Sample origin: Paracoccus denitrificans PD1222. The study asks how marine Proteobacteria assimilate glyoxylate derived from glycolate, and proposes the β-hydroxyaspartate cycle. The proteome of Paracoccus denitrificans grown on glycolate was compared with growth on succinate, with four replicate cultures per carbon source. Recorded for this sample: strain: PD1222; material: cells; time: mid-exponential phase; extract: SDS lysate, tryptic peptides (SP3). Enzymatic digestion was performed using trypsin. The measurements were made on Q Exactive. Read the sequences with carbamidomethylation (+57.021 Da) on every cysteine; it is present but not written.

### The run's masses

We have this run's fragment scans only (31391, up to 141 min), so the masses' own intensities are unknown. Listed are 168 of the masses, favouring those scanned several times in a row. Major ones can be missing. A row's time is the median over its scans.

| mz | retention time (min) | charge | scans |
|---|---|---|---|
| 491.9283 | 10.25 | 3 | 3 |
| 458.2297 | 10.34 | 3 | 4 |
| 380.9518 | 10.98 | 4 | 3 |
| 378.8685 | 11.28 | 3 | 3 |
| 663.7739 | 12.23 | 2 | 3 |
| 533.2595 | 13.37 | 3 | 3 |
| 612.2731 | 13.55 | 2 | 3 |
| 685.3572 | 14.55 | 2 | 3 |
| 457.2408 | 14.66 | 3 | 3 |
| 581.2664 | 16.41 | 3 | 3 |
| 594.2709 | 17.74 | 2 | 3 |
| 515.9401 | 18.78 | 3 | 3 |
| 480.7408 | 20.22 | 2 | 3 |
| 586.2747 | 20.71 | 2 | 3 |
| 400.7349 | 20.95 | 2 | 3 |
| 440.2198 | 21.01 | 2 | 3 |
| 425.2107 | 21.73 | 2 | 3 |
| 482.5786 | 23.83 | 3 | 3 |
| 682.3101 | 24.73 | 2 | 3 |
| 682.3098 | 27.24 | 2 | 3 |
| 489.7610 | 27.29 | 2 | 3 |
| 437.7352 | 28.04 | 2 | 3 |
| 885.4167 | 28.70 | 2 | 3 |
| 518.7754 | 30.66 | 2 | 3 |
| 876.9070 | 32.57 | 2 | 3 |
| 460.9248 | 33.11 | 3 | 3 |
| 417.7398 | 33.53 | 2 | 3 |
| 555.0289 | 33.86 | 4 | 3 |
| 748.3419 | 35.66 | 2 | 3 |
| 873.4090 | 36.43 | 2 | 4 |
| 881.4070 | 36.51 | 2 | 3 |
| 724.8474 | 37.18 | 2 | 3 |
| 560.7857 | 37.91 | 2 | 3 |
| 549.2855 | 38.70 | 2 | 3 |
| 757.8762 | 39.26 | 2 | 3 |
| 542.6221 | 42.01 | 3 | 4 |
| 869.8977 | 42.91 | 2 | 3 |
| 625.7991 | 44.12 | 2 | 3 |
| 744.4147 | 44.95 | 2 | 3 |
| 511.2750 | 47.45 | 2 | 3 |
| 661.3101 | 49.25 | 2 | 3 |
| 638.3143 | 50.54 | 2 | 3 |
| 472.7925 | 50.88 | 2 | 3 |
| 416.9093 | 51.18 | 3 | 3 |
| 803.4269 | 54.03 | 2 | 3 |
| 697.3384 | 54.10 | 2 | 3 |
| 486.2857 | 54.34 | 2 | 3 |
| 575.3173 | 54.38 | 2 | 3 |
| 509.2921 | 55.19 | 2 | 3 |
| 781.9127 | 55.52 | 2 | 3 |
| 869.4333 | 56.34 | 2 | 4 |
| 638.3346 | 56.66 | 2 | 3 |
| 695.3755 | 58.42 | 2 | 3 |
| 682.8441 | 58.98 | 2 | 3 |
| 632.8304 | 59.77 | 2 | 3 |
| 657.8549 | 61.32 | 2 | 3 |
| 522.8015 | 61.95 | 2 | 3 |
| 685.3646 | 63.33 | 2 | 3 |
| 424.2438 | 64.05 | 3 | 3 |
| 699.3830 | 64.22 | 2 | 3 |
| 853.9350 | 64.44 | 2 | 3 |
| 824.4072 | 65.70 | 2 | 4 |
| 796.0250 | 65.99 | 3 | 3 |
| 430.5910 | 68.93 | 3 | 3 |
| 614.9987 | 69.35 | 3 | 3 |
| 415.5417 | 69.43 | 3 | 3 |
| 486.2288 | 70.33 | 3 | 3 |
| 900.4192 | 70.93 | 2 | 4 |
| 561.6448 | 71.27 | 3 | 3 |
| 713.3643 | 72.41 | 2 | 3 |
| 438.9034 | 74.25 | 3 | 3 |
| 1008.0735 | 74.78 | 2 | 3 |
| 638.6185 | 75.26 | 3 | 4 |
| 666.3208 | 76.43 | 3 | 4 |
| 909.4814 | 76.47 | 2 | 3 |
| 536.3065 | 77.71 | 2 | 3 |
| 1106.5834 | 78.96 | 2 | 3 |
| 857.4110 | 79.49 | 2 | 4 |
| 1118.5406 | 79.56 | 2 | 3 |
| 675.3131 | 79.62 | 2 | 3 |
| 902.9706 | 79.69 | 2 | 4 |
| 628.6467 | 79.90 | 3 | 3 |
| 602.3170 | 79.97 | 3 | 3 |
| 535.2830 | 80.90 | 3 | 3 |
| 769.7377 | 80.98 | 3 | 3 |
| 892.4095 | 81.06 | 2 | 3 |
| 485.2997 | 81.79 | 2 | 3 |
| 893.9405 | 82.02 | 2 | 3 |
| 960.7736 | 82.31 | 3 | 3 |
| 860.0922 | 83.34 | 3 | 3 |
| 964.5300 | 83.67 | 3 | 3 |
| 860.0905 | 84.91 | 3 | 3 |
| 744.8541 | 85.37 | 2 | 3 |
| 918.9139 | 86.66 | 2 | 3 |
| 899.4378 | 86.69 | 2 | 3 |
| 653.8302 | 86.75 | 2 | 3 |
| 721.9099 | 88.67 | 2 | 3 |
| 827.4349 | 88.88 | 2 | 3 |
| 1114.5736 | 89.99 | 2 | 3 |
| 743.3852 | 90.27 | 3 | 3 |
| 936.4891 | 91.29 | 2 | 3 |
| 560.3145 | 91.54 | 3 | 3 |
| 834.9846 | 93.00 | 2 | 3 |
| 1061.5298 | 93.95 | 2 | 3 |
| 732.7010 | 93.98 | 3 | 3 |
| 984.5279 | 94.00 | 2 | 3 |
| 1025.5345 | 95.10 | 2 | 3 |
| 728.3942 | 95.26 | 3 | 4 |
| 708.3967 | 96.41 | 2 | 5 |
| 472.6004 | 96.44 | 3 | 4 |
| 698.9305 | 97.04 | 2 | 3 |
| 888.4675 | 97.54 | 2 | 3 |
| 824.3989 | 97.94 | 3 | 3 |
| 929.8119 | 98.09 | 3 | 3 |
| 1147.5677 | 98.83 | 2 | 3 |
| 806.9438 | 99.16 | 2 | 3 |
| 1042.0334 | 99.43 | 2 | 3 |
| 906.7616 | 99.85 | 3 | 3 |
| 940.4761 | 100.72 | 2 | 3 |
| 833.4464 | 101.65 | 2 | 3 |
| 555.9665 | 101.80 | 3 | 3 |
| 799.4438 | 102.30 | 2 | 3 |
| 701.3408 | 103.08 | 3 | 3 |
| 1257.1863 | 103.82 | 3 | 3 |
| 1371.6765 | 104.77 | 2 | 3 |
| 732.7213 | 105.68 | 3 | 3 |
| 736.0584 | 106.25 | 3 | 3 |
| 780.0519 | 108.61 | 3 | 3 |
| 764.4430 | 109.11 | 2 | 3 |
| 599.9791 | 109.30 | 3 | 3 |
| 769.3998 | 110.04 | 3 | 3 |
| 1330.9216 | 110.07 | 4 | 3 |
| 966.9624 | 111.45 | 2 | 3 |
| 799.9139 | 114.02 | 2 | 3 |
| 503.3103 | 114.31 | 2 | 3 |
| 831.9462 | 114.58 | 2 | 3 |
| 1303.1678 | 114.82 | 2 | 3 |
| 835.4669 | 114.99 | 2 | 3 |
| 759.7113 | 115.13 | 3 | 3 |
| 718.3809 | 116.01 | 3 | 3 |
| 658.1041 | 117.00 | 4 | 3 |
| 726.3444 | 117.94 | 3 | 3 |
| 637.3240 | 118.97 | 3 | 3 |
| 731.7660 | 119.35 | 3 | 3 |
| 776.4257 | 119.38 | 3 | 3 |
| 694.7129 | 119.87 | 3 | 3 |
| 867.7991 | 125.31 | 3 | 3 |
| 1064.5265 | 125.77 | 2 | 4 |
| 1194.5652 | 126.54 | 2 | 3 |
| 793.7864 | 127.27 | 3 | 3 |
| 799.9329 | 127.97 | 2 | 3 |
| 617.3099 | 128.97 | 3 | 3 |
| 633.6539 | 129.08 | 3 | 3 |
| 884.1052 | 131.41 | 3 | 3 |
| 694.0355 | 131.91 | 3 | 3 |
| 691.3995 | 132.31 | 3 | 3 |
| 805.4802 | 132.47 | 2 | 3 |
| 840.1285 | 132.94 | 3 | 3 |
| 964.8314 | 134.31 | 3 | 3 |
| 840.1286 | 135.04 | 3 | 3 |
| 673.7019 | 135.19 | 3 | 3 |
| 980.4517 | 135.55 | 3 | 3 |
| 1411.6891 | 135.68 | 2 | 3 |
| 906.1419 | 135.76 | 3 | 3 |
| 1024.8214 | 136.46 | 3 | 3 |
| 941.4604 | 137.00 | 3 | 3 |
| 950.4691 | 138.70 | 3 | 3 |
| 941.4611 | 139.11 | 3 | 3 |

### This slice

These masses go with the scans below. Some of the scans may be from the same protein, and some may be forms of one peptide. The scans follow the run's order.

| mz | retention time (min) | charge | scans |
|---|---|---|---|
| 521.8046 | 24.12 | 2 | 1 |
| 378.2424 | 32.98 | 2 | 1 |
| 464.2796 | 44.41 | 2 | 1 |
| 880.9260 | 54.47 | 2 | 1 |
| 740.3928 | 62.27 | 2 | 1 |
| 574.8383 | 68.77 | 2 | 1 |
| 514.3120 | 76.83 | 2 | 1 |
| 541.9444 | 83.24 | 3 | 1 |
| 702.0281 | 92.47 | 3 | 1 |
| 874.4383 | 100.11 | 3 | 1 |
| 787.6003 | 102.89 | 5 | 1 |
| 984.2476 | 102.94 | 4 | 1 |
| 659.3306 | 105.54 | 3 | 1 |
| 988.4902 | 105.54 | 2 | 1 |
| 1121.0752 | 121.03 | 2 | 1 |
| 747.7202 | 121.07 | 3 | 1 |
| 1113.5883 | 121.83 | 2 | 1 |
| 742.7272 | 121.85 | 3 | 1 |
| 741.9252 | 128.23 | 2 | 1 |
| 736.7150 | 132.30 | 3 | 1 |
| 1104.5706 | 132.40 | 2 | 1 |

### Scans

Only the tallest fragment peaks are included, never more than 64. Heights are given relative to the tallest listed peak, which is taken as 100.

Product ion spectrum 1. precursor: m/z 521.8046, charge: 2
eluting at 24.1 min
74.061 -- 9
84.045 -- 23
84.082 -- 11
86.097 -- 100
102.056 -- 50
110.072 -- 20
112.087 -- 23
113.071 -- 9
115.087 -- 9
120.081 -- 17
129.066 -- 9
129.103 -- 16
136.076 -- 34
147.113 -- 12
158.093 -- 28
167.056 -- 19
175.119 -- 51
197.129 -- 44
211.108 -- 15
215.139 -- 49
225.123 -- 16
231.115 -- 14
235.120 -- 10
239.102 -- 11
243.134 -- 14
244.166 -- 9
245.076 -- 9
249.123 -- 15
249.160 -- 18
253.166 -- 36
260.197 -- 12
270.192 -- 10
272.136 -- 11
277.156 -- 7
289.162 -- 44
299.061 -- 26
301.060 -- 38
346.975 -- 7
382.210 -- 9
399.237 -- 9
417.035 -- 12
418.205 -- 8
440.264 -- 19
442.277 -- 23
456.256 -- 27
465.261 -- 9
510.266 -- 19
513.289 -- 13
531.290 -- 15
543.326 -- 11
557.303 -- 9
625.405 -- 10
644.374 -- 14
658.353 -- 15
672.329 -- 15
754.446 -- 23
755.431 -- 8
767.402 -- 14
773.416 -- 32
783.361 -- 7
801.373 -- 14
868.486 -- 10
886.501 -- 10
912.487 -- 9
Fragment ions:
y(1) +R	175.12
y(3) +GG	289.16
y(4) +E	418.21
y(5) +L	531.29
y(6) +I	644.37
y(7) +E	773.42
y(8)++ +R	465.26
b(2) +IR	270.19
b(3) +E	399.24
b(5) +IL	625.41
b(6) +E	754.45
b(8) +GG	868.49
y(1)-NH3	158.09
y(3)-NH3	272.14
y(8)-NH3	912.49
y(8)-H2O++	456.26
b(2)-NH3	253.17
b(3)-NH3	382.21
precursor-NH3++	513.29
Imm-E-H2O	84.05
Imm-L/I	86.10
Imm-E	102.06
Imm-R-NH3	112.09
Putative peptide: IREILEGGR
Reliability: 99%
Could also be: n/a
Protein: Selenide, water dikinase (selD, A1B5L3)

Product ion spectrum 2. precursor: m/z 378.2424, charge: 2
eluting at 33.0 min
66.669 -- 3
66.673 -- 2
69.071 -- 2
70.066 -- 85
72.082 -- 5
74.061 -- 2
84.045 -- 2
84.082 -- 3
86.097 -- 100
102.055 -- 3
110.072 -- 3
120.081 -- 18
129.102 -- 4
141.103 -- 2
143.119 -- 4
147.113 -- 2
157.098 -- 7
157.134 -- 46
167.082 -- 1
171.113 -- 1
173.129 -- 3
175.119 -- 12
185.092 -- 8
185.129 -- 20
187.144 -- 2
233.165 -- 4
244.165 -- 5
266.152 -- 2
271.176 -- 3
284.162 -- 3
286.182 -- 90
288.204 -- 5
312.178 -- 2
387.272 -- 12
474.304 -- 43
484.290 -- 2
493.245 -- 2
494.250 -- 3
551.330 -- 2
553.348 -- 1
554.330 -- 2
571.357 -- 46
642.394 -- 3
Fragment ions:
y(1) +R	175.12
y(2) +L	288.20
y(3) +V	387.27
y(4) +S	474.30
y(5) +P	571.36
y(5)++	286.18
y(6) +A	642.39
b(2) +LA	185.13
y(2)-NH3	271.18
y(5)-H2O	553.35
y(5)-NH3	554.33
a(2)	157.13
int(PS-CO)	157.10
int(PS-H2O)	167.08
int(PS)	185.09
int(PSV-H2O)	266.15
int(PSV)	284.16
Imm-P	70.07
Imm-V	72.08
Imm-L/I	86.10
Putative peptide: LAPSVLR
Reliability: 99%
Could also be: n/a
Protein: Selenide, water dikinase (selD, A1B5L3)

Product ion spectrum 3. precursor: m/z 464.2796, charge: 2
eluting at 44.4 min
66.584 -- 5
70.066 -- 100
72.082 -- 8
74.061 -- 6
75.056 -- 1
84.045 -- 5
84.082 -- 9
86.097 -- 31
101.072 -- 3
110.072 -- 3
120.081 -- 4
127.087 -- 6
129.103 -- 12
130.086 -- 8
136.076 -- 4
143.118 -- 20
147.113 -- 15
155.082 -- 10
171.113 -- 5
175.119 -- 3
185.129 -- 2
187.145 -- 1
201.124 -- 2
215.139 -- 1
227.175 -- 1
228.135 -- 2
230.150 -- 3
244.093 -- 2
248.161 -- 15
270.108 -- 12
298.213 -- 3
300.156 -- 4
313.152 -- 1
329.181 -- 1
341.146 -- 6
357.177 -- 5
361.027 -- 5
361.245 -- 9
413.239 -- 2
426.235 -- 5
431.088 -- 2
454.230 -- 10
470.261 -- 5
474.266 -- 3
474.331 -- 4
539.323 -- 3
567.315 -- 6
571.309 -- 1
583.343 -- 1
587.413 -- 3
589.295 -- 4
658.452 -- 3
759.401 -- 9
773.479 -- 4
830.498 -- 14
Fragment ions:
y(1) +K	147.11
y(2) +T	248.16
y(3) +L	361.25
y(4) +I	474.33
y(5) +L	587.41
y(6) +A	658.45
y(7) +D	773.48
y(8) +G	830.50
b(2) +PG	155.08
b(3) +D	270.11
b(4) +A	341.15
b(5) +L	454.23
b(6) +I	567.32
y(1)-H2O	129.10
y(1)-NH3	130.09
y(2)-H2O	230.15
a(2)	127.09
a(4)	313.15
a(5)	426.24
a(6)	539.32
int(AL)	185.13
int(LT-CO)	187.15
int(LT)	215.14
int(LI)	227.18
int(GDA)	244.09
int(ALI)	298.21
int(DAL)	300.16
int(GDAL)	357.18
int(DALI)	413.24
Imm-P	70.07
Imm-T	74.06
Imm-K-NH3	84.08
Imm-L/I	86.10
Putative peptide: PGDALILTK
Reliability: 99%
Could also be: n/a
Protein: Selenide, water dikinase (selD, A1B5L3)

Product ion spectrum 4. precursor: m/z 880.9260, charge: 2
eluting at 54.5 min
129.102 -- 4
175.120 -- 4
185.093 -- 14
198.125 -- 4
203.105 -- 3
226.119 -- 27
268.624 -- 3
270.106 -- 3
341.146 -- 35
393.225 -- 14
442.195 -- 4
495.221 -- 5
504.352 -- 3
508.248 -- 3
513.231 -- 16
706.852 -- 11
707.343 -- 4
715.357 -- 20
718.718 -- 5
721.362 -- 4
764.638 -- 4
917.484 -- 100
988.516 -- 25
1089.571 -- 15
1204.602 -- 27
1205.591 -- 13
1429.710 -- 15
Fragment ions:
y(1) +R	175.12
y(3) +FA	393.23
y(4) +D	508.25
y(7) +AAA	721.36
y(9) +PV	917.48
y(10) +A	988.52
y(11) +T	1089.57
y(12) +D	1204.60
y(14) +PQ	1429.71
y(14)++	715.36
b(2) +TT	203.11
y(14)-NH3++	706.85
b(2)-H2O	185.09
int(PQ-CO)	198.13
int(PQ)	226.12
int(PQD)	341.15
int(PQDT)	442.20
int(PQDTA)	513.23
Putative peptide: TTEPQDTAPVAAADFAR
Reliability: 99%
Could also be: n/a
Protein: Conserved hypothetical membrane protein (Pden_3903, A1B8X5)

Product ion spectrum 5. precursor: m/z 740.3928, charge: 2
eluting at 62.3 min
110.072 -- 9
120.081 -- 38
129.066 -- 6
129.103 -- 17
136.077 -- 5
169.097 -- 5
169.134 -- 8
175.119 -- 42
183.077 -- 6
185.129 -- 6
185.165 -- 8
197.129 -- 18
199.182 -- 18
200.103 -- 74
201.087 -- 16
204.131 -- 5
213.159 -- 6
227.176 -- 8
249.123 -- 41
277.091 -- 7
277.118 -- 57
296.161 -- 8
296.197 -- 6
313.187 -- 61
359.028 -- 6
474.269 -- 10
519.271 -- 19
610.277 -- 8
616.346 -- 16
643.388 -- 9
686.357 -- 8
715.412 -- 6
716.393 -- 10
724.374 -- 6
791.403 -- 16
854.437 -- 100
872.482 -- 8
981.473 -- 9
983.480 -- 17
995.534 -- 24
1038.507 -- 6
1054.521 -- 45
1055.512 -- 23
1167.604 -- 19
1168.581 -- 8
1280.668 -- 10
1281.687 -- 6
Fragment ions:
y(1) +R	175.12
y(4) +LAD	474.27
y(8)	854.44
y(9) +E	983.48
y(10) +A	1054.52
y(11) +L	1167.60
b(2) +AQ	200.10
b(3) +L	313.19
b(2)-NH3	183.08
b(3)-NH3	296.16
int(PA)	169.10
int(LA)	185.13
int(LL-CO)	199.18
int(AE)	201.09
int(LL)	227.18
Putative peptide: AQLLAEPAPDLADR
Reliability: 99%
Could also be: n/a
Protein: Conserved hypothetical membrane protein (Pden_3903, A1B8X5)

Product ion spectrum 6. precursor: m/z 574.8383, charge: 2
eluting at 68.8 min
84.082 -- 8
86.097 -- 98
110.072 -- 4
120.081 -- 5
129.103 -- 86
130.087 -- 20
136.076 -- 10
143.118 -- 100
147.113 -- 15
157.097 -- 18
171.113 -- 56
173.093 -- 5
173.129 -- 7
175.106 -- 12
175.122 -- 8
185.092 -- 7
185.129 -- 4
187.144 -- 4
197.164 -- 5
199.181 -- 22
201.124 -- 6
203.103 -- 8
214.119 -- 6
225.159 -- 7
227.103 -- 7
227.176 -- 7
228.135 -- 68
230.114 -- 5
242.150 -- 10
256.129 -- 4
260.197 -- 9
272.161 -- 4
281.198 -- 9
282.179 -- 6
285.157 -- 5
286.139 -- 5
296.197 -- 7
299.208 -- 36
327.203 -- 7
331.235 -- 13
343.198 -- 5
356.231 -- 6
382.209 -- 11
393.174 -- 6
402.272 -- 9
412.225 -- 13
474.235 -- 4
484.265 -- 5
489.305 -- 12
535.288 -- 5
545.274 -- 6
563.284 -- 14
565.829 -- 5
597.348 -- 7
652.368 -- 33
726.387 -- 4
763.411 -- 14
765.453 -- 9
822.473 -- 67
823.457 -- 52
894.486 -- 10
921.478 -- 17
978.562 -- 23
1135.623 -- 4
Fragment ions:
y(1) +K	147.11
y(2) +I	260.20
y(3) +A	331.24
y(4) +A	402.27
y(5) +S	489.31
y(6) +Y	652.37
y(7) +I	765.45
y(8) +G	822.47
y(10) +GV	978.56
b(2) +GL	171.11
b(3) +G	228.14
b(4) +V	327.20
y(1)-H2O	129.10
y(1)-NH3	130.09
a(2)	143.12
a(4)	299.21
precursor-H2O++	565.83
int(GV)	157.10
int(AI)	185.13
int(GVG)	214.12
int(SAA)	230.11
int(SAAI)	343.20
Imm-K-NH3	84.08
Imm-L/I	86.10
Imm-Y	136.08
Putative peptide: GLGVGIYSAAIK
Reliability: 99%
Could also be: n/a
Protein: Selenide, water dikinase (selD, A1B5L3)

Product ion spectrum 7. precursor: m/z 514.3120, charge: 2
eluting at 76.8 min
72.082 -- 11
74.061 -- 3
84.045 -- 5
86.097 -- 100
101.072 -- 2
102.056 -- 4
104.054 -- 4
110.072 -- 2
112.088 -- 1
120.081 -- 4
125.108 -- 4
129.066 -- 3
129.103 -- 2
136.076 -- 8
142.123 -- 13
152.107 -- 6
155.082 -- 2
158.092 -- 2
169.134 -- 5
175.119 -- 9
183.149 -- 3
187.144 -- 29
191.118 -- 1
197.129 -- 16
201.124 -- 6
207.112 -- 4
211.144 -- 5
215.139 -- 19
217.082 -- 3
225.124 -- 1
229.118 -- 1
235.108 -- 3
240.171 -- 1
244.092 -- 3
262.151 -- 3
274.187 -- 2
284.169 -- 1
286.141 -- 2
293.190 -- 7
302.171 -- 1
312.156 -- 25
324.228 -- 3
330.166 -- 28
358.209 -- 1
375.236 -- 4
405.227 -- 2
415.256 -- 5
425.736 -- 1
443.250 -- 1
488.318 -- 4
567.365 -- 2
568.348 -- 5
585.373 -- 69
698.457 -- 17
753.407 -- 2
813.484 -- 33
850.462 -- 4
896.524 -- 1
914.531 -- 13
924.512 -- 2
Fragment ions:
y(1) +R	175.12
y(2) +S	262.15
y(3) +L	375.24
y(4) +L	488.32
y(5) +P	585.37
y(5)++	293.19
y(6) +L	698.46
y(7) +D	813.48
y(8) +T	914.53
b(2) +LT	215.14
b(3) +D	330.17
b(4) +L	443.25
y(1)-NH3	158.09
y(3)-NH3	358.21
y(5)-H2O	567.37
y(5)-NH3	568.35
y(8)-H2O	896.52
b(2)-H2O	197.13
b(3)-H2O	312.16
a(2)	187.14
a(3)	302.17
a(4)	415.26
int(LP-CO)	183.15
int(LS)	201.12
int(LP)	211.14
int(TD)	217.08
int(DL)	229.12
int(LPL)	324.23
Imm-T	74.06
Imm-L/I	86.10
Imm-R-NH3	112.09
Putative peptide: LTDLPLLSR
Reliability: 99%
Could also be: n/a
Protein: Selenide, water dikinase (selD, A1B5L3)

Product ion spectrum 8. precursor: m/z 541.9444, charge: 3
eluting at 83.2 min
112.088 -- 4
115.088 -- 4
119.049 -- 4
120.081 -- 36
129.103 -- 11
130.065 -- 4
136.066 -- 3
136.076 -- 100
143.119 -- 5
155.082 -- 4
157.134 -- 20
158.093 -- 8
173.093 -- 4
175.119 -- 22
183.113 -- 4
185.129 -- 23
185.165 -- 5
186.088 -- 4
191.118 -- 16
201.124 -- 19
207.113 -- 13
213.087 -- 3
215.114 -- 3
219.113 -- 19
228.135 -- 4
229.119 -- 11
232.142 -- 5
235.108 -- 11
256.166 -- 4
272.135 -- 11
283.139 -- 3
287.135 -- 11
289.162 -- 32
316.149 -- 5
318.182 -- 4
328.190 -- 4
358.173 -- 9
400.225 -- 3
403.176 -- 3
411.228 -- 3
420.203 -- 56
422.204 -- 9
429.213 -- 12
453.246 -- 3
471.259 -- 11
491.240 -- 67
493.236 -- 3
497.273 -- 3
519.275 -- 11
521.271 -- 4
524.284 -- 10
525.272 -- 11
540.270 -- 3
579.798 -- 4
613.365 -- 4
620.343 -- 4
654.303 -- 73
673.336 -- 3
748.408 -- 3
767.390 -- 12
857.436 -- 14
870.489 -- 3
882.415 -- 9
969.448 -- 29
Fragment ions:
y(1) +R	175.12
y(2) +G	232.14
y(3) +G	289.16
y(4) +M	420.20
y(5) +A	491.24
y(6) +Y	654.30
y(7) +I	767.39
y(8) +D	882.42
y(9) +S	969.45
b(2) +IA	185.13
b(3) +A	256.17
b(5) +TN	471.26
b(9)	857.44
y(1)-NH3	158.09
y(2)-NH3	215.11
y(3)-NH3	272.14
y(4)-NH3	403.18
b(5)-H2O	453.25
b(6)-H2O	524.28
b(6)-NH3	525.27
a(2)	157.13
int(AT-H2O)	155.08
int(AT)	173.09
int(IS-H2O)	183.11
int(NA)	186.09
int(IS)	201.12
int(YA-CO)	207.11
int(DI)	229.12
int(YA)	235.11
int(ATN)	287.14
int(ISD)	316.15
int(AATN)	358.17
Imm-R-NH3	112.09
Imm-Y	136.08
Putative peptide: IAATNAISDIYAMGGR
Reliability: 99%
Could also be: n/a
Protein: Selenide, water dikinase (selD, A1B5L3)

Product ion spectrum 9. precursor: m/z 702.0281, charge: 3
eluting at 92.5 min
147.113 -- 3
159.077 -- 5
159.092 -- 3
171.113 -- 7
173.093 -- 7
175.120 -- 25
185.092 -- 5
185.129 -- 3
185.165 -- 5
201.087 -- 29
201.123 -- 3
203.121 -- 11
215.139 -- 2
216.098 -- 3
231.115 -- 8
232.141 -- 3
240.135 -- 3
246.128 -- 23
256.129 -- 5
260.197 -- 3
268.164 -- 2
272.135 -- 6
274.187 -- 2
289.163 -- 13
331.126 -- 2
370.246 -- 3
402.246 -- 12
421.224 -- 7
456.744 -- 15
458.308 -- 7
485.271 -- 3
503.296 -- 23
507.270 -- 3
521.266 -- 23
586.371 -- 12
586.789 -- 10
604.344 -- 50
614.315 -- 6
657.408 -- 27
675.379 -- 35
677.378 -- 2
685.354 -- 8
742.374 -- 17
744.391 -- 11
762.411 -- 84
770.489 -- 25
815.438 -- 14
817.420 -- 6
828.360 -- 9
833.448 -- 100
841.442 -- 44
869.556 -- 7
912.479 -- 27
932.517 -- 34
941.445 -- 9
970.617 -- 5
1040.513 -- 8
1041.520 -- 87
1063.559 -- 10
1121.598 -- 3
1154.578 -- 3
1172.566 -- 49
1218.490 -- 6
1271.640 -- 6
Fragment ions:
y(1) +R	175.12
y(2) +N	289.16
y(3) +L	402.25
y(4) +T	503.30
y(5) +T	604.34
y(6) +A	675.38
y(7) +S	762.41
y(8) +A	833.45
y(9) +V	932.52
y(10) +M	1063.56
b(4)	370.25
b(5) +D	485.27
b(6) +E	614.32
b(7) +A	685.35
b(8) +G	742.37
b(9) +V	841.44
b(9)++	421.22
b(10) +A	912.48
b(10)++	456.74
b(11) +E	1041.52
b(11)++	521.27
b(12) +M	1172.57
b(12)++	586.79
b(13) +V	1271.64
y(2)-NH3	272.14
y(8)-H2O	815.44
b(3)-NH3	240.14
int(AS)	159.08
int(VA)	171.11
int(AT)	173.09
int(AL)	185.13
int(EA)	201.09
int(MV-CO)	203.12
int(TL)	215.14
int(MV)	231.12
Putative peptide: KGALDEAGVAEMVASATTLNR
Reliability: 99%
Could also be: n/a
Protein: Selenide, water dikinase (selD, A1B5L3)

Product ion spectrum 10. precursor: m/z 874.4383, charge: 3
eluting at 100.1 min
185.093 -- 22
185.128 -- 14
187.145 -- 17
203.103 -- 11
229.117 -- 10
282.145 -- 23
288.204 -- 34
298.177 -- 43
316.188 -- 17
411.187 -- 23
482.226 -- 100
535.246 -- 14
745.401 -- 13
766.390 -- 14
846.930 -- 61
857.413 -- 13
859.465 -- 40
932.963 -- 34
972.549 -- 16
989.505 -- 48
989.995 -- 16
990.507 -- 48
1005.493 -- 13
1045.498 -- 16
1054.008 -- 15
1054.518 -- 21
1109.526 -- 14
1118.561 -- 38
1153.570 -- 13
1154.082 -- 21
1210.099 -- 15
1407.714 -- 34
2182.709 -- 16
Fragment ions:
y(5)	535.25
y(9)	1005.49
y(15)++	846.93
y(17)++ +GD	932.96
y(18)++ +L	989.51
y(19)++ +E	1054.01
y(21)++ +AQ	1153.57
y(22)++ +L	1210.10
b(2) +TT	203.10
b(3) +L	316.19
y(19)-NH3++	1045.50
y(20)-NH3++	1109.53
b(2)-H2O	185.09
b(3)-H2O	298.18
y(19)++ iso1	1054.52
y(21)++ iso1	1154.08
Putative peptide: TTLAQELGDARPSLYLDLESSADR
Reliability: 90%
Could also be: n/a
Protein: ATP-binding protein (Pden_3833, A1B8Q5)

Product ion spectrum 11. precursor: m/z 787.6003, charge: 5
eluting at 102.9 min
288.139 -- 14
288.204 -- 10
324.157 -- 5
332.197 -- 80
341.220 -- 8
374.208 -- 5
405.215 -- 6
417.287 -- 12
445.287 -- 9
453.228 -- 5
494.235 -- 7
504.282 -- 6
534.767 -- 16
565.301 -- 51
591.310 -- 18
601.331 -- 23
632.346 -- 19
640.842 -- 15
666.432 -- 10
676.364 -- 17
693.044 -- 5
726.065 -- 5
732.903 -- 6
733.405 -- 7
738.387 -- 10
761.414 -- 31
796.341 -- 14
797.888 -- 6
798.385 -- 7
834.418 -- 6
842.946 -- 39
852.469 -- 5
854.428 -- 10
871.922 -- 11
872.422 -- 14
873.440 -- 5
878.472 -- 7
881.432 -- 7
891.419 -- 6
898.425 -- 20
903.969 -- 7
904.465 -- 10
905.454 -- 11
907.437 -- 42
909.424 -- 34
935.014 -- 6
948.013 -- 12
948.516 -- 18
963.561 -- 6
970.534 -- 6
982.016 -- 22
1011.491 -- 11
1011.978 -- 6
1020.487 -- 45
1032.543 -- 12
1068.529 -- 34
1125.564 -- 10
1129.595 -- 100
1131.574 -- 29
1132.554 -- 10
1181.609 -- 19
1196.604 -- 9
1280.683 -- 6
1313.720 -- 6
Fragment ions:
y(2) +LR	288.20
y(4) +SE	504.28
y(5) +P	601.33
y(6) +H	738.39
y(7) +C	898.43
y(9) +GL	1068.53
y(9)++	534.77
y(10) +I	1181.61
y(10)++	591.31
y(11) +V	1280.68
y(11)++	640.84
y(12)++ +A	676.36
y(13)++ +L	732.90
y(14)++ +G	761.41
y(15)++ +Y	842.95
y(17)++ +PI	948.01
y(17)+++	632.35
b(7)	796.34
b(8) +I	909.42
b(17)++	871.92
b(18)++ +A	907.44
b(20)++ +PE	1020.49
b(22)++ +PI	1125.56
b(8)-H2O	891.42
b(20)-NH3++	1011.98
a(8)	881.43
int(PEP)	324.16
int(GLAV)	341.22
int(PIY)	374.21
int(YGLA)	405.22
y(13)++ iso1	733.41
b(17)++ iso1	872.42
y(17)++ iso1	948.52
Putative peptide: EICHQAGIPVAGGHSIDAPEPIYGLAVIGLCHPSELR
Reliability: 99%
Could also be: n/a
Protein: Selenide, water dikinase (selD, A1B5L3)
Likely co-fragmented peptide: FLALPPEVLQTSMK [z=2] - b(3) 332.20, y(9) 1032.54, y(10) 1129.60, y(12) 1313.72

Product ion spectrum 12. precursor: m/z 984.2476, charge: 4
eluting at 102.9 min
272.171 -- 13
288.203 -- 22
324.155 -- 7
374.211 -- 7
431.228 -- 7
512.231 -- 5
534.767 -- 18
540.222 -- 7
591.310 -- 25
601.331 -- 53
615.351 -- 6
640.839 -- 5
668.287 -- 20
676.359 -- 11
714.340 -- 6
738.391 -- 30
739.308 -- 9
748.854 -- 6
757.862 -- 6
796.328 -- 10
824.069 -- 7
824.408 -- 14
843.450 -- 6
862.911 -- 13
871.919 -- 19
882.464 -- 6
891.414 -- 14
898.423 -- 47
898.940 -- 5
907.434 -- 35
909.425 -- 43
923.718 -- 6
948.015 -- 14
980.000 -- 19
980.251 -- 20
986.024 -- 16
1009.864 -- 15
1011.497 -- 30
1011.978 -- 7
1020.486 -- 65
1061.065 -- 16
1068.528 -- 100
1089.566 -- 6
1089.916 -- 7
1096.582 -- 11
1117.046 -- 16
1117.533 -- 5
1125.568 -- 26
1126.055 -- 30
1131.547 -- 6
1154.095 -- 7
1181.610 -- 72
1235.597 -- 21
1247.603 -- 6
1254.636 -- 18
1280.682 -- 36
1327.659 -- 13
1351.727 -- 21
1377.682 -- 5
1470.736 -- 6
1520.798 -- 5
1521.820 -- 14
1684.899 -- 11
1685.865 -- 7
Same neutral mass as scan 11, in a different charge state and at about the same time. Shared peaks include that scan's y(9), y(9)++, y(10), y(10)++, y(11), y(11)++, y(12)++ and y(17)++.
Fragment ions:
y(2) +LR	288.20
y(5) +PSE	601.33
y(6) +H	738.39
y(7) +C	898.42
y(8) +L	1011.50
y(9) +G	1068.53
y(9)++	534.77
y(10) +I	1181.61
y(10)++	591.31
y(11) +V	1280.68
y(11)++	640.84
y(12) +A	1351.73
y(12)++	676.36
y(14) +GL	1521.82
y(15) +Y	1684.90
y(17)++ +PI	948.02
y(19)++ +PE	1061.07
y(20)++ +A	1096.58
y(21)++ +D	1154.10
y(32)+++	1089.57
y(35)++++ +CHQ	923.72
b(4)	540.22
b(5) +Q	668.29
b(8) +AGI	909.43
b(14)++	714.34
b(15)++ +S	757.86
b(17)++ +ID	871.92
b(18)++ +A	907.43
b(20)++ +PE	1020.49
b(24)++	1235.60
b(24)+++	824.07
b(26)++ +LA	1327.66
b(8)-H2O	891.41
b(15)-H2O++	748.85
b(17)-H2O++	862.91
b(20)-NH3++	1011.98
b(22)-NH3++	1117.05
a(4)	512.23
precursor-NH3++++	980.00
int(PEP)	324.16
int(PIY)	374.21
int(PIYG)	431.23
int(PIYGLA)	615.35
b(24)+++ iso1	824.41
precursor-NH3++++ iso1	980.25
Putative peptide: EICHQAGIPVAGGHSIDAPEPIYGLAVIGLCHPSELR
Reliability: 99%
Could also be: n/a
Protein: Selenide, water dikinase (selD, A1B5L3)

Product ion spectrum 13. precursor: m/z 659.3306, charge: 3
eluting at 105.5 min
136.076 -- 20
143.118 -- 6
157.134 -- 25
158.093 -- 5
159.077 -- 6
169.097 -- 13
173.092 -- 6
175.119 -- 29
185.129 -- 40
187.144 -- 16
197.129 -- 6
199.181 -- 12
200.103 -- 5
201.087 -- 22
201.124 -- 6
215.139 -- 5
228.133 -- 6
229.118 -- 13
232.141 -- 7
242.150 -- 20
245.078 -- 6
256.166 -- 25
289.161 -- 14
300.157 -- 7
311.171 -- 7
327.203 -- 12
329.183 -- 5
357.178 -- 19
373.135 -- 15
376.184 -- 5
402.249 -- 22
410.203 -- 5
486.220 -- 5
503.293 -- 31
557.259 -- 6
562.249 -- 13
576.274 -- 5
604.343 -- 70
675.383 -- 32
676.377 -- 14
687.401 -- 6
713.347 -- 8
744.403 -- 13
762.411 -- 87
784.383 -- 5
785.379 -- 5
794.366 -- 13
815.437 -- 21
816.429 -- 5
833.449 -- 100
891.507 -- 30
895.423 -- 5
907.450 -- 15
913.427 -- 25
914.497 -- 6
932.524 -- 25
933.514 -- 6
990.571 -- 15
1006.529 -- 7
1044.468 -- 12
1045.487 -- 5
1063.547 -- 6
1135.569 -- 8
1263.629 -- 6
Relative to scan 9, the neutral mass is about 128.09 Da lighter. Shared peaks include scan 9's y(3), y(4), y(5), y(6), y(7), y(8), y(9) and y(10). Moved by the same mass: that scan's b(4) to 242.15 (b(3) here), b(5) to 357.18 (b(4) here), b(6) to 486.22 (b(5) here), b(7) to 557.26 (b(6) here), b(9) to 713.35 (b(8) here).
Fragment ions:
y(1) +R	175.12
y(2) +N	289.16
y(3) +L	402.25
y(4) +T	503.29
y(5) +T	604.34
y(6) +A	675.38
y(7) +S	762.41
y(8) +A	833.45
y(9) +V	932.52
y(10) +M	1063.55
y(12) +AE	1263.63
b(3) +GAL	242.15
b(4) +D	357.18
b(5) +E	486.22
b(6) +A	557.26
b(8) +GV	713.35
b(9) +A	784.38
b(10) +E	913.43
b(11) +M	1044.47
y(1)-NH3	158.09
y(7)-H2O	744.40
y(8)-H2O	815.44
y(8)-NH3	816.43
y(9)-H2O	914.50
b(10)-H2O	895.42
a(4)	329.18
int(AL-CO)	157.13
int(AS)	159.08
int(AT)	173.09
int(AL)	185.13
int(TL-CO)	187.14
int(TL-H2O)	197.13
int(EA)	201.09
int(LD-CO)	201.12
int(TL)	215.14
int(LN)	228.13
int(LD)	229.12
int(DE)	245.08
int(ALD)	300.16
int(DEAG)	373.14
Putative peptide: GALDEAGVAEMVASATTLNR
Reliability: 99%
Could also be: n/a
Protein: Selenide, water dikinase (selD, A1B5L3)

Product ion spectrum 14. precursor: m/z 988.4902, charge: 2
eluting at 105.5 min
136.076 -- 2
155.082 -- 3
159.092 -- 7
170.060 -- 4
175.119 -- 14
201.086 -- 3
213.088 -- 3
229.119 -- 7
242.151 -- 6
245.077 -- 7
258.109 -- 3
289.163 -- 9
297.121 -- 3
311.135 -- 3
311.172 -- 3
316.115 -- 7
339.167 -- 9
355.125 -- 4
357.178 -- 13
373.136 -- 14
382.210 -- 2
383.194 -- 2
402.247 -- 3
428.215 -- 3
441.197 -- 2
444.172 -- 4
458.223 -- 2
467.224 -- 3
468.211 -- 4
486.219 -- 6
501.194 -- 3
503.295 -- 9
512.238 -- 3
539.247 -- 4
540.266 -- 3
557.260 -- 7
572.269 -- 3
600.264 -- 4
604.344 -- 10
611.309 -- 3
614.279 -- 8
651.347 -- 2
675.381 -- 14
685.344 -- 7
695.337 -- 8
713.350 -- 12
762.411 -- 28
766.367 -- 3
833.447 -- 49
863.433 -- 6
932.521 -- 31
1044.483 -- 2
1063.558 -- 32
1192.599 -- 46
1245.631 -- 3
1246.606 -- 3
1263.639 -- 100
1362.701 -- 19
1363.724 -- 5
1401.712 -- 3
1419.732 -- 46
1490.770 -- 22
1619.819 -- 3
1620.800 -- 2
Same neutral mass as scan 13, in a different charge state and at about the same time. The peaks in common include scan 13's y(4), y(5), y(6), y(7), y(8), y(9), y(10) and y(12).
Fragment ions:
y(1) +R	175.12
y(2) +N	289.16
y(3) +L	402.25
y(4) +T	503.30
y(5) +T	604.34
y(6) +A	675.38
y(7) +S	762.41
y(8) +A	833.45
y(9) +V	932.52
y(10) +M	1063.56
y(11) +E	1192.60
y(12) +A	1263.64
y(13) +V	1362.70
y(14) +G	1419.73
y(15) +A	1490.77
y(16) +E	1619.82
b(3) +GAL	242.15
b(4) +D	357.18
b(5) +E	486.22
b(6) +A	557.26
b(7) +G	614.28
b(8) +V	713.35
y(12)-H2O	1245.63
y(12)-NH3	1246.61
y(14)-H2O	1401.71
b(4)-H2O	339.17
b(5)-H2O	468.21
b(6)-H2O	539.25
b(8)-H2O	695.34
a(5)	458.22
int(EA)	201.09
int(LD)	229.12
int(DE)	245.08
int(EAG)	258.11
int(DEA)	316.12
int(DEAG)	373.14
Putative peptide: GALDEAGVAEMVASATTLNR
Reliability: 99%
Could also be: n/a
Protein: Selenide, water dikinase (selD, A1B5L3)

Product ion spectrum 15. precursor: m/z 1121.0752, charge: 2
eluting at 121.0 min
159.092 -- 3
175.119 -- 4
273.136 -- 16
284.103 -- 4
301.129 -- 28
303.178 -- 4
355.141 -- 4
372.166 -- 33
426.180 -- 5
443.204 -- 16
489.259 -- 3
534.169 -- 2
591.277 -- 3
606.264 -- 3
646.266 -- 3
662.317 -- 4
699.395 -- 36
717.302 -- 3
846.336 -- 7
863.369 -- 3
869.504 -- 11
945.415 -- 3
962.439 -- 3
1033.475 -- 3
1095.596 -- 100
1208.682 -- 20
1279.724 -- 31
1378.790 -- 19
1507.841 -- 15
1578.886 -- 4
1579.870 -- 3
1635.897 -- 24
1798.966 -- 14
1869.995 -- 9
Fragment ions:
y(1) +R	175.12
y(2) +Q	303.18
y(3) +W	489.26
y(5) +PL	699.40
y(7) +GL	869.50
y(9) +PE	1095.60
y(10) +L	1208.68
y(11) +A	1279.72
y(12) +V	1378.79
y(13) +E	1507.84
y(14) +A	1578.89
y(15) +G	1635.90
y(16) +Y	1798.97
y(17) +A	1870.00
b(2) +NW	301.13
b(3) +A	372.17
b(4) +A	443.20
b(5) +Y	606.26
b(8) +GAE	863.37
b(9) +V	962.44
b(10) +A	1033.48
b(2)-NH3	284.10
b(3)-NH3	355.14
b(4)-NH3	426.18
b(6)-NH3	646.27
b(7)-NH3	717.30
b(8)-NH3	846.34
b(9)-NH3	945.42
a(2)	273.14
Imm-W	159.09
Putative peptide: NWAAYGAEVALPEGLPLWQR
Reliability: 99%
Could also be: n/a
Protein: Selenide, water dikinase (selD, A1B5L3)

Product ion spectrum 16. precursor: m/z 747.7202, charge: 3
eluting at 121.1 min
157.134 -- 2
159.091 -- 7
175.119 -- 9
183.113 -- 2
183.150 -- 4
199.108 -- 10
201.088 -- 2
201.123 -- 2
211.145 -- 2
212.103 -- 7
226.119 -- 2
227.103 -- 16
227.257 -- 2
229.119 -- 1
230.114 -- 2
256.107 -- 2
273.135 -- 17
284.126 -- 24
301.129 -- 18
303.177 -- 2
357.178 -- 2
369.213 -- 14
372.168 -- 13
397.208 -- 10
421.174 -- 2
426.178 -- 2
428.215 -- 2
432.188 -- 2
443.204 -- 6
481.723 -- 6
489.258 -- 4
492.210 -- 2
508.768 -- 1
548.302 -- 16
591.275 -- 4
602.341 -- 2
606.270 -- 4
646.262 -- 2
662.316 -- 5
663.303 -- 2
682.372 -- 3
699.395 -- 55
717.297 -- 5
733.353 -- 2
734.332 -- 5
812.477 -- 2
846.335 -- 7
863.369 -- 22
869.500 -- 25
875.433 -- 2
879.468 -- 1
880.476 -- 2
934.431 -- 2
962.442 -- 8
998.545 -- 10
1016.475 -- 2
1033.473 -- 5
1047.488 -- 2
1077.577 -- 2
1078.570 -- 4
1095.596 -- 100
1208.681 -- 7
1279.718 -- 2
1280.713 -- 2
Same neutral mass as scan 15, at another charge and at about the same time. Recurring here: scan 15's y(1), y(2), y(3), y(5), y(7), y(9), y(10) and y(11).
Fragment ions:
y(1) +R	175.12
y(2) +Q	303.18
y(3) +W	489.26
y(4) +L	602.34
y(5) +P	699.40
y(6) +L	812.48
y(7) +G	869.50
y(8) +E	998.55
y(9) +P	1095.60
y(9)++	548.30
y(10) +L	1208.68
y(11) +A	1279.72
b(2) +NW	301.13
b(3) +A	372.17
b(4) +A	443.20
b(5) +Y	606.27
b(7) +GA	734.33
b(8) +E	863.37
b(9) +V	962.44
b(10) +A	1033.47
y(5)-NH3	682.37
y(9)-H2O	1077.58
y(9)-NH3	1078.57
b(4)-NH3	426.18
b(6)-NH3	646.26
b(7)-NH3	717.30
b(8)-NH3	846.34
a(2)	273.14
int(LP-CO)	183.15
int(PE-CO)	199.11
int(AE)	201.09
int(EV-CO)	201.12
int(LP)	211.15
int(PE)	227.10
int(EV)	229.12
int(PEG)	284.13
int(GAEV)	357.18
int(LPEG)	397.21
int(YGAE)	421.17
Imm-W	159.09
y(11) iso1	1280.71
Putative peptide: NWAAYGAEVALPEGLPLWQR
Reliability: 99%
Could also be: n/a
Protein: Selenide, water dikinase (selD, A1B5L3)

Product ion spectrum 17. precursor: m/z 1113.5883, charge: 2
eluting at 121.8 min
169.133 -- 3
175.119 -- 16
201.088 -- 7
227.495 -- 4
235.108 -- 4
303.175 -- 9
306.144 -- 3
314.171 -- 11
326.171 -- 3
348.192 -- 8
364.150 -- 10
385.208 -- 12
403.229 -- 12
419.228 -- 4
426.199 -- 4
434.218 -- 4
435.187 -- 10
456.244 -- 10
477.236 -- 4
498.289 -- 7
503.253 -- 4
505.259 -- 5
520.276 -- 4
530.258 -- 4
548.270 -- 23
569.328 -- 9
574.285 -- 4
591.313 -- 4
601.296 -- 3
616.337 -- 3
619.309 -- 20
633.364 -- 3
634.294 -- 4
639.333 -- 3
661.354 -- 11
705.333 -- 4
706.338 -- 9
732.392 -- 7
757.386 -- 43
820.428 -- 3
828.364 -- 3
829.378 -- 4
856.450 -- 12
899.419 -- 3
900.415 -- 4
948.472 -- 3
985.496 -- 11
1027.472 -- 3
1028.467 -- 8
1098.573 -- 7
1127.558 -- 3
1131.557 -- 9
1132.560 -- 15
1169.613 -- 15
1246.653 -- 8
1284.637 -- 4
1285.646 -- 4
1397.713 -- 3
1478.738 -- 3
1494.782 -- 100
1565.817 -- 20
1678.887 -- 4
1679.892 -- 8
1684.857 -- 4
Fragment ions:
y(1) +R	175.12
y(3) +LD	403.23
y(7)	757.39
y(8) +V	856.45
y(9) +E	985.50
y(10) +L	1098.57
y(11) +A	1169.61
y(12) +D	1284.64
y(13) +L	1397.71
y(14) +P	1494.78
y(15) +A	1565.82
y(16) +L	1678.89
b(3) +IAY	348.19
b(4) +A	419.23
b(5) +E	548.27
b(6) +L	661.35
b(7) +A	732.39
b(5)-H2O	530.26
a(5)	520.28
a(6)	633.36
int(AE)	201.09
int(AY)	235.11
int(AYA)	306.14
int(AEL)	314.17
int(PLD)	326.17
int(YAE)	364.15
int(AELA)	385.21
int(AYAE)	435.19
int(YAEL)	477.24
int(PLDALE)	639.33
y(12) iso1	1285.65
Putative peptide: IAYAELAPLDALEVPAADLDR
Reliability: 99%
Could also be: n/a
Protein: ATP-binding protein (Pden_3833, A1B8Q5)

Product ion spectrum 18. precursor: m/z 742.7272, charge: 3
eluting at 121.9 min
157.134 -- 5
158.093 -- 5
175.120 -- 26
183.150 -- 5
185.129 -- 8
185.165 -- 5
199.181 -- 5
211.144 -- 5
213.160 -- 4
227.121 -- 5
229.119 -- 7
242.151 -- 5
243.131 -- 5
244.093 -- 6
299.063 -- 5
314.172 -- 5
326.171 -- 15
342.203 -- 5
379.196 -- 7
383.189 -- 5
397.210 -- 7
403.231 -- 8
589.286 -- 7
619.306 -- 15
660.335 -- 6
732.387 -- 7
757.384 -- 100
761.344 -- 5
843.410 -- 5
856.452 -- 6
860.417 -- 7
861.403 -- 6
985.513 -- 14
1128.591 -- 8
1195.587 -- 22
Same neutral mass as scan 17, at another charge and at about the same time. Shared peaks include that scan's b(7), y(1), y(3), y(7), y(8) and y(9).
Fragment ions:
y(1) +R	175.12
y(3) +LD	403.23
y(5) +AD	589.29
y(6) +A	660.34
y(7) +P	757.38
y(7)++	379.20
y(8) +V	856.45
y(9) +E	985.51
b(2) +IA	185.13
b(7)	732.39
b(11)	1128.59
y(1)-NH3	158.09
a(2)	157.13
int(PL-CO)	183.15
int(PL)	211.14
int(LD)	229.12
int(AEL)	314.17
int(PLD)	326.17
int(LEV)	342.20
int(APLD)	397.21
Putative peptide: IAYAELAPLDALEVPAADLDR
Reliability: 98%
Could also be: n/a
Protein: ATP-binding protein (Pden_3833, A1B8Q5)

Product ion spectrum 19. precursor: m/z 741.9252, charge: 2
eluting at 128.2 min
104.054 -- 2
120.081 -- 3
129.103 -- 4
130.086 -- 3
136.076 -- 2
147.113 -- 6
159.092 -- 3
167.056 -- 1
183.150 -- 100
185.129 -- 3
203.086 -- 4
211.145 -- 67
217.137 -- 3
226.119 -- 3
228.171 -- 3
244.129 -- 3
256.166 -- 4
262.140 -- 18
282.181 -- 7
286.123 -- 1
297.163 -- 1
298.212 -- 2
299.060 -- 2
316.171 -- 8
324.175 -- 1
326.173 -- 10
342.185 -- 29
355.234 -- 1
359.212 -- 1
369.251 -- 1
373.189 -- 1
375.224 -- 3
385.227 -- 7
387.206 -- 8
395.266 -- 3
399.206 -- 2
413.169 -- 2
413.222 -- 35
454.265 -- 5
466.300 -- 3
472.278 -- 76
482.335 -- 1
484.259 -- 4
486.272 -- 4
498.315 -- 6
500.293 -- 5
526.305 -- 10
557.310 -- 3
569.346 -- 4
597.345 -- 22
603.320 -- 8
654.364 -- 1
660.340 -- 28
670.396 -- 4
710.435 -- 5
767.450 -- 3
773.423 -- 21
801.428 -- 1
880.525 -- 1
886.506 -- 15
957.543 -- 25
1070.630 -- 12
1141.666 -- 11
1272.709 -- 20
Fragment ions:
y(1) +K	147.11
y(2) +D	262.14
y(3) +I	375.22
y(4) +P	472.28
y(5) +M	603.32
y(6) +G	660.34
y(7) +L	773.42
y(8) +I	886.51
y(9) +A	957.54
y(10) +L	1070.63
y(11) +A	1141.67
y(12) +M	1272.71
b(2) +PI	211.15
b(3) +M	342.19
b(4) +A	413.22
b(5) +L	526.31
b(6) +A	597.35
b(7) +I	710.44
b(9) +LG	880.53
y(1)-H2O	129.10
y(1)-NH3	130.09
y(2)-H2O	244.13
y(4)-H2O	454.27
b(3)-H2O	324.18
a(2)	183.15
a(4)	385.23
a(5)	498.32
a(6)	569.35
int(AL)	185.13
int(MA)	203.09
int(ALA)	256.17
int(GMP)	286.12
int(LAI)	298.21
int(IMA)	316.17
int(PID)	326.17
int(AILG)	355.23
int(ALAI)	369.25
int(MALA)	387.21
int(LGMP)	399.21
Imm-M	104.05
Putative peptide: PIMALAILGMPIDK
Reliability: 99%
Could also be: n/a
Protein: Selenide, water dikinase (selD, A1B5L3)

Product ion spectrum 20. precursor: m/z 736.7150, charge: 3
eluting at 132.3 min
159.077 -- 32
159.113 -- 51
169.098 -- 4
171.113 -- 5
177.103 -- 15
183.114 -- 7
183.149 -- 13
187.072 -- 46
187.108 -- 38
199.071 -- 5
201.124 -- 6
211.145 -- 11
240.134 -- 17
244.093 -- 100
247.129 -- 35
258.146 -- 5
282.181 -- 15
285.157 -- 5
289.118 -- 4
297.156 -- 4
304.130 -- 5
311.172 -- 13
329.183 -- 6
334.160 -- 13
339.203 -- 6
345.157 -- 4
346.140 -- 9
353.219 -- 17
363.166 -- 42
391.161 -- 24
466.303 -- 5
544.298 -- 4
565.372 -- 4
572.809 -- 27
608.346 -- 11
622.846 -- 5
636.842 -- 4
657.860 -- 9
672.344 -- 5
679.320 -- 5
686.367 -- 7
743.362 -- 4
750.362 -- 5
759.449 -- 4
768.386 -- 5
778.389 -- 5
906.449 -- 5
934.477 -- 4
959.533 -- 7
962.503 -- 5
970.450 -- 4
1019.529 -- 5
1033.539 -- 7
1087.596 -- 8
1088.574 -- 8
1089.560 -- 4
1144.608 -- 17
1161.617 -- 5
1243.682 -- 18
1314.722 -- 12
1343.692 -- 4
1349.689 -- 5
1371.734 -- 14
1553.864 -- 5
Fragment ions:
y(2) +VE	247.13
y(3) +S	334.16
b(2) +DA	187.07
b(3) +G	244.09
b(4) +F	391.16
b(14)	1349.69
a(2)	159.08
a(4)	363.17
int(GIS-H2O)	240.13
int(GIS)	258.15
int(PLA)	282.18
int(QGV)	285.16
int(AGIS)	329.18
int(PLAA)	353.22
int(PLAAI)	466.30
int(PLAAIV)	565.37
Putative peptide: DAGFPLAAIVGHAEQGVAGISVE
Reliability: 90%
Could also be: n/a
Protein: Selenide, water dikinase (selD, A1B5L3)

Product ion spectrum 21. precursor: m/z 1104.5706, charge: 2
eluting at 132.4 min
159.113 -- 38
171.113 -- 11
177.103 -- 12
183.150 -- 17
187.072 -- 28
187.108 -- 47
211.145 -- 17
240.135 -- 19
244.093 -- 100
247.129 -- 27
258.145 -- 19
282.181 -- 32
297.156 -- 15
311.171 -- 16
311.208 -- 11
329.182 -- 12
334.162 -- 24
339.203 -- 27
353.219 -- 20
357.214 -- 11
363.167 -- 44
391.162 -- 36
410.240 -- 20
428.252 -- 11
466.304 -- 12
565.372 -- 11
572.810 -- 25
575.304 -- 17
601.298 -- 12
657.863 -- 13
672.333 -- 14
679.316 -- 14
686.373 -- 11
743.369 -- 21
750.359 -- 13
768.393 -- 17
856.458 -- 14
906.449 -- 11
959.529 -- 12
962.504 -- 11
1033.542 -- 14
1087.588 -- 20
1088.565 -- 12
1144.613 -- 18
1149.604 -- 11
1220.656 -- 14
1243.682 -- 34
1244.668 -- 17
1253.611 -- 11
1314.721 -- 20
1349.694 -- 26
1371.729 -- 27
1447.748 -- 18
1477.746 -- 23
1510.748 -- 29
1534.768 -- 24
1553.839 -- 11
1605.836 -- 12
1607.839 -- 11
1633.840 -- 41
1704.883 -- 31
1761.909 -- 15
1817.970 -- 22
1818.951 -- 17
The same neutral mass as scan 20, at another charge and at about the same time. The peaks in common include that scan's b(2), b(3), b(4), b(14), y(2) and y(3).
Fragment ions:
y(2) +VE	247.13
y(3) +S	334.16
y(6) +AGI	575.30
y(13)	1253.61
y(17)	1607.84
y(19) +PL	1817.97
b(2) +DA	187.07
b(3) +G	244.09
b(4) +F	391.16
b(6) +PL	601.30
b(7) +A	672.33
b(8) +A	743.37
b(9) +I	856.46
b(12) +VGH	1149.60
b(13) +A	1220.66
b(14) +E	1349.69
b(15) +Q	1477.75
b(16) +G	1534.77
b(17) +V	1633.84
b(18) +A	1704.88
b(19) +G	1761.91
y(15)-H2O	1447.75
a(4)	363.17
a(17)	1605.84
int(SV-CO)	159.11
int(VA)	171.11
int(PL-CO)	183.15
int(SV)	187.11
int(PL)	211.15
int(GIS-H2O)	240.14
int(GIS)	258.15
int(PLA)	282.18
int(AGIS)	329.18
int(PLAA)	353.22
int(GISV)	357.21
int(PLAAI)	466.30
int(PLAAIV)	565.37
Putative peptide: DAGFPLAAIVGHAEQGVAGISVE
Reliability: 99%
Could also be: n/a
Protein: Selenide, water dikinase (selD, A1B5L3)

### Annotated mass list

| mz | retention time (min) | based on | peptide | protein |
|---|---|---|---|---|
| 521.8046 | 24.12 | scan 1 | IREILEGGR | selD |
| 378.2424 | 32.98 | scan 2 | LAPSVLR | selD |
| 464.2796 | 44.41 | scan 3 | PGDALILTK | selD |
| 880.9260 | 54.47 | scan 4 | TTEPQDTAPVAAADFAR | Conserved hypothetical membrane protein (A1B8X5) |
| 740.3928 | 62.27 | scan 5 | AQLLAEPAPDLADR | Conserved hypothetical membrane protein (A1B8X5) |
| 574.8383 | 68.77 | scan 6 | GLGVGIYSAAIK | selD |
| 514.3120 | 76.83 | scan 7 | LTDLPLLSR | selD |
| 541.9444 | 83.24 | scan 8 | IAATNAISDIYAMGGR | selD |
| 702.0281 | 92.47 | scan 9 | KGALDEAGVAEMVASATTLNR | selD |
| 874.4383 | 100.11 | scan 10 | TTLAQELGDARPSLYLDLESSADR | ATP-binding protein (A1B8Q5) |
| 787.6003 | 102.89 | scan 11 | EICHQAGIPVAGGHSIDAPEPIYGLAVIGLCHPSELR | selD |
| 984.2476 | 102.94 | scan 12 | EICHQAGIPVAGGHSIDAPEPIYGLAVIGLCHPSELR | selD |
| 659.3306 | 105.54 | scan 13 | GALDEAGVAEMVASATTLNR | selD |
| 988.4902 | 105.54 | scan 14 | GALDEAGVAEMVASATTLNR | selD |
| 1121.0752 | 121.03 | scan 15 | NWAAYGAEVALPEGLPLWQR | selD |
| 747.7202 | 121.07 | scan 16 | NWAAYGAEVALPEGLPLWQR | selD |
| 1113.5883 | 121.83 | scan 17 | IAYAELAPLDALEVPAADLDR | ATP-binding protein (A1B8Q5) |
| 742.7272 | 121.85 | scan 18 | IAYAELAPLDALEVPAADLDR | ATP-binding protein (A1B8Q5) |
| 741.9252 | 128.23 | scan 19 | PIMALAILGMPIDK | selD |
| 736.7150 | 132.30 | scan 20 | DAGFPLAAIVGHAEQGVAGISVE | selD |
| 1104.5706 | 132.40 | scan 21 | DAGFPLAAIVGHAEQGVAGISVE | selD |

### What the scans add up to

- Scans 1, 2, 3, 6, 7, 8, 9, 11, 12, 13, 14, 15, 16, 19, 20 and 21: 12 peptides of Selenide, water dikinase (selD, A1B5L3). These scans cover residues 20-26, 82-111, 117-162, 169-210, 251-259, 276-295 and 325-347 of its 347 residues.
- Scans 4 and 5: 2 peptides of Conserved hypothetical membrane protein (Pden_3903, A1B8X5). These scans cover residues 450-463 and 545-561 of its 639 residues.
- Scans 10, 17 and 18: 2 peptides of ATP-binding protein (Pden_3833, A1B8Q5). These scans cover residues 32-55 and 127-147 of its 390 residues.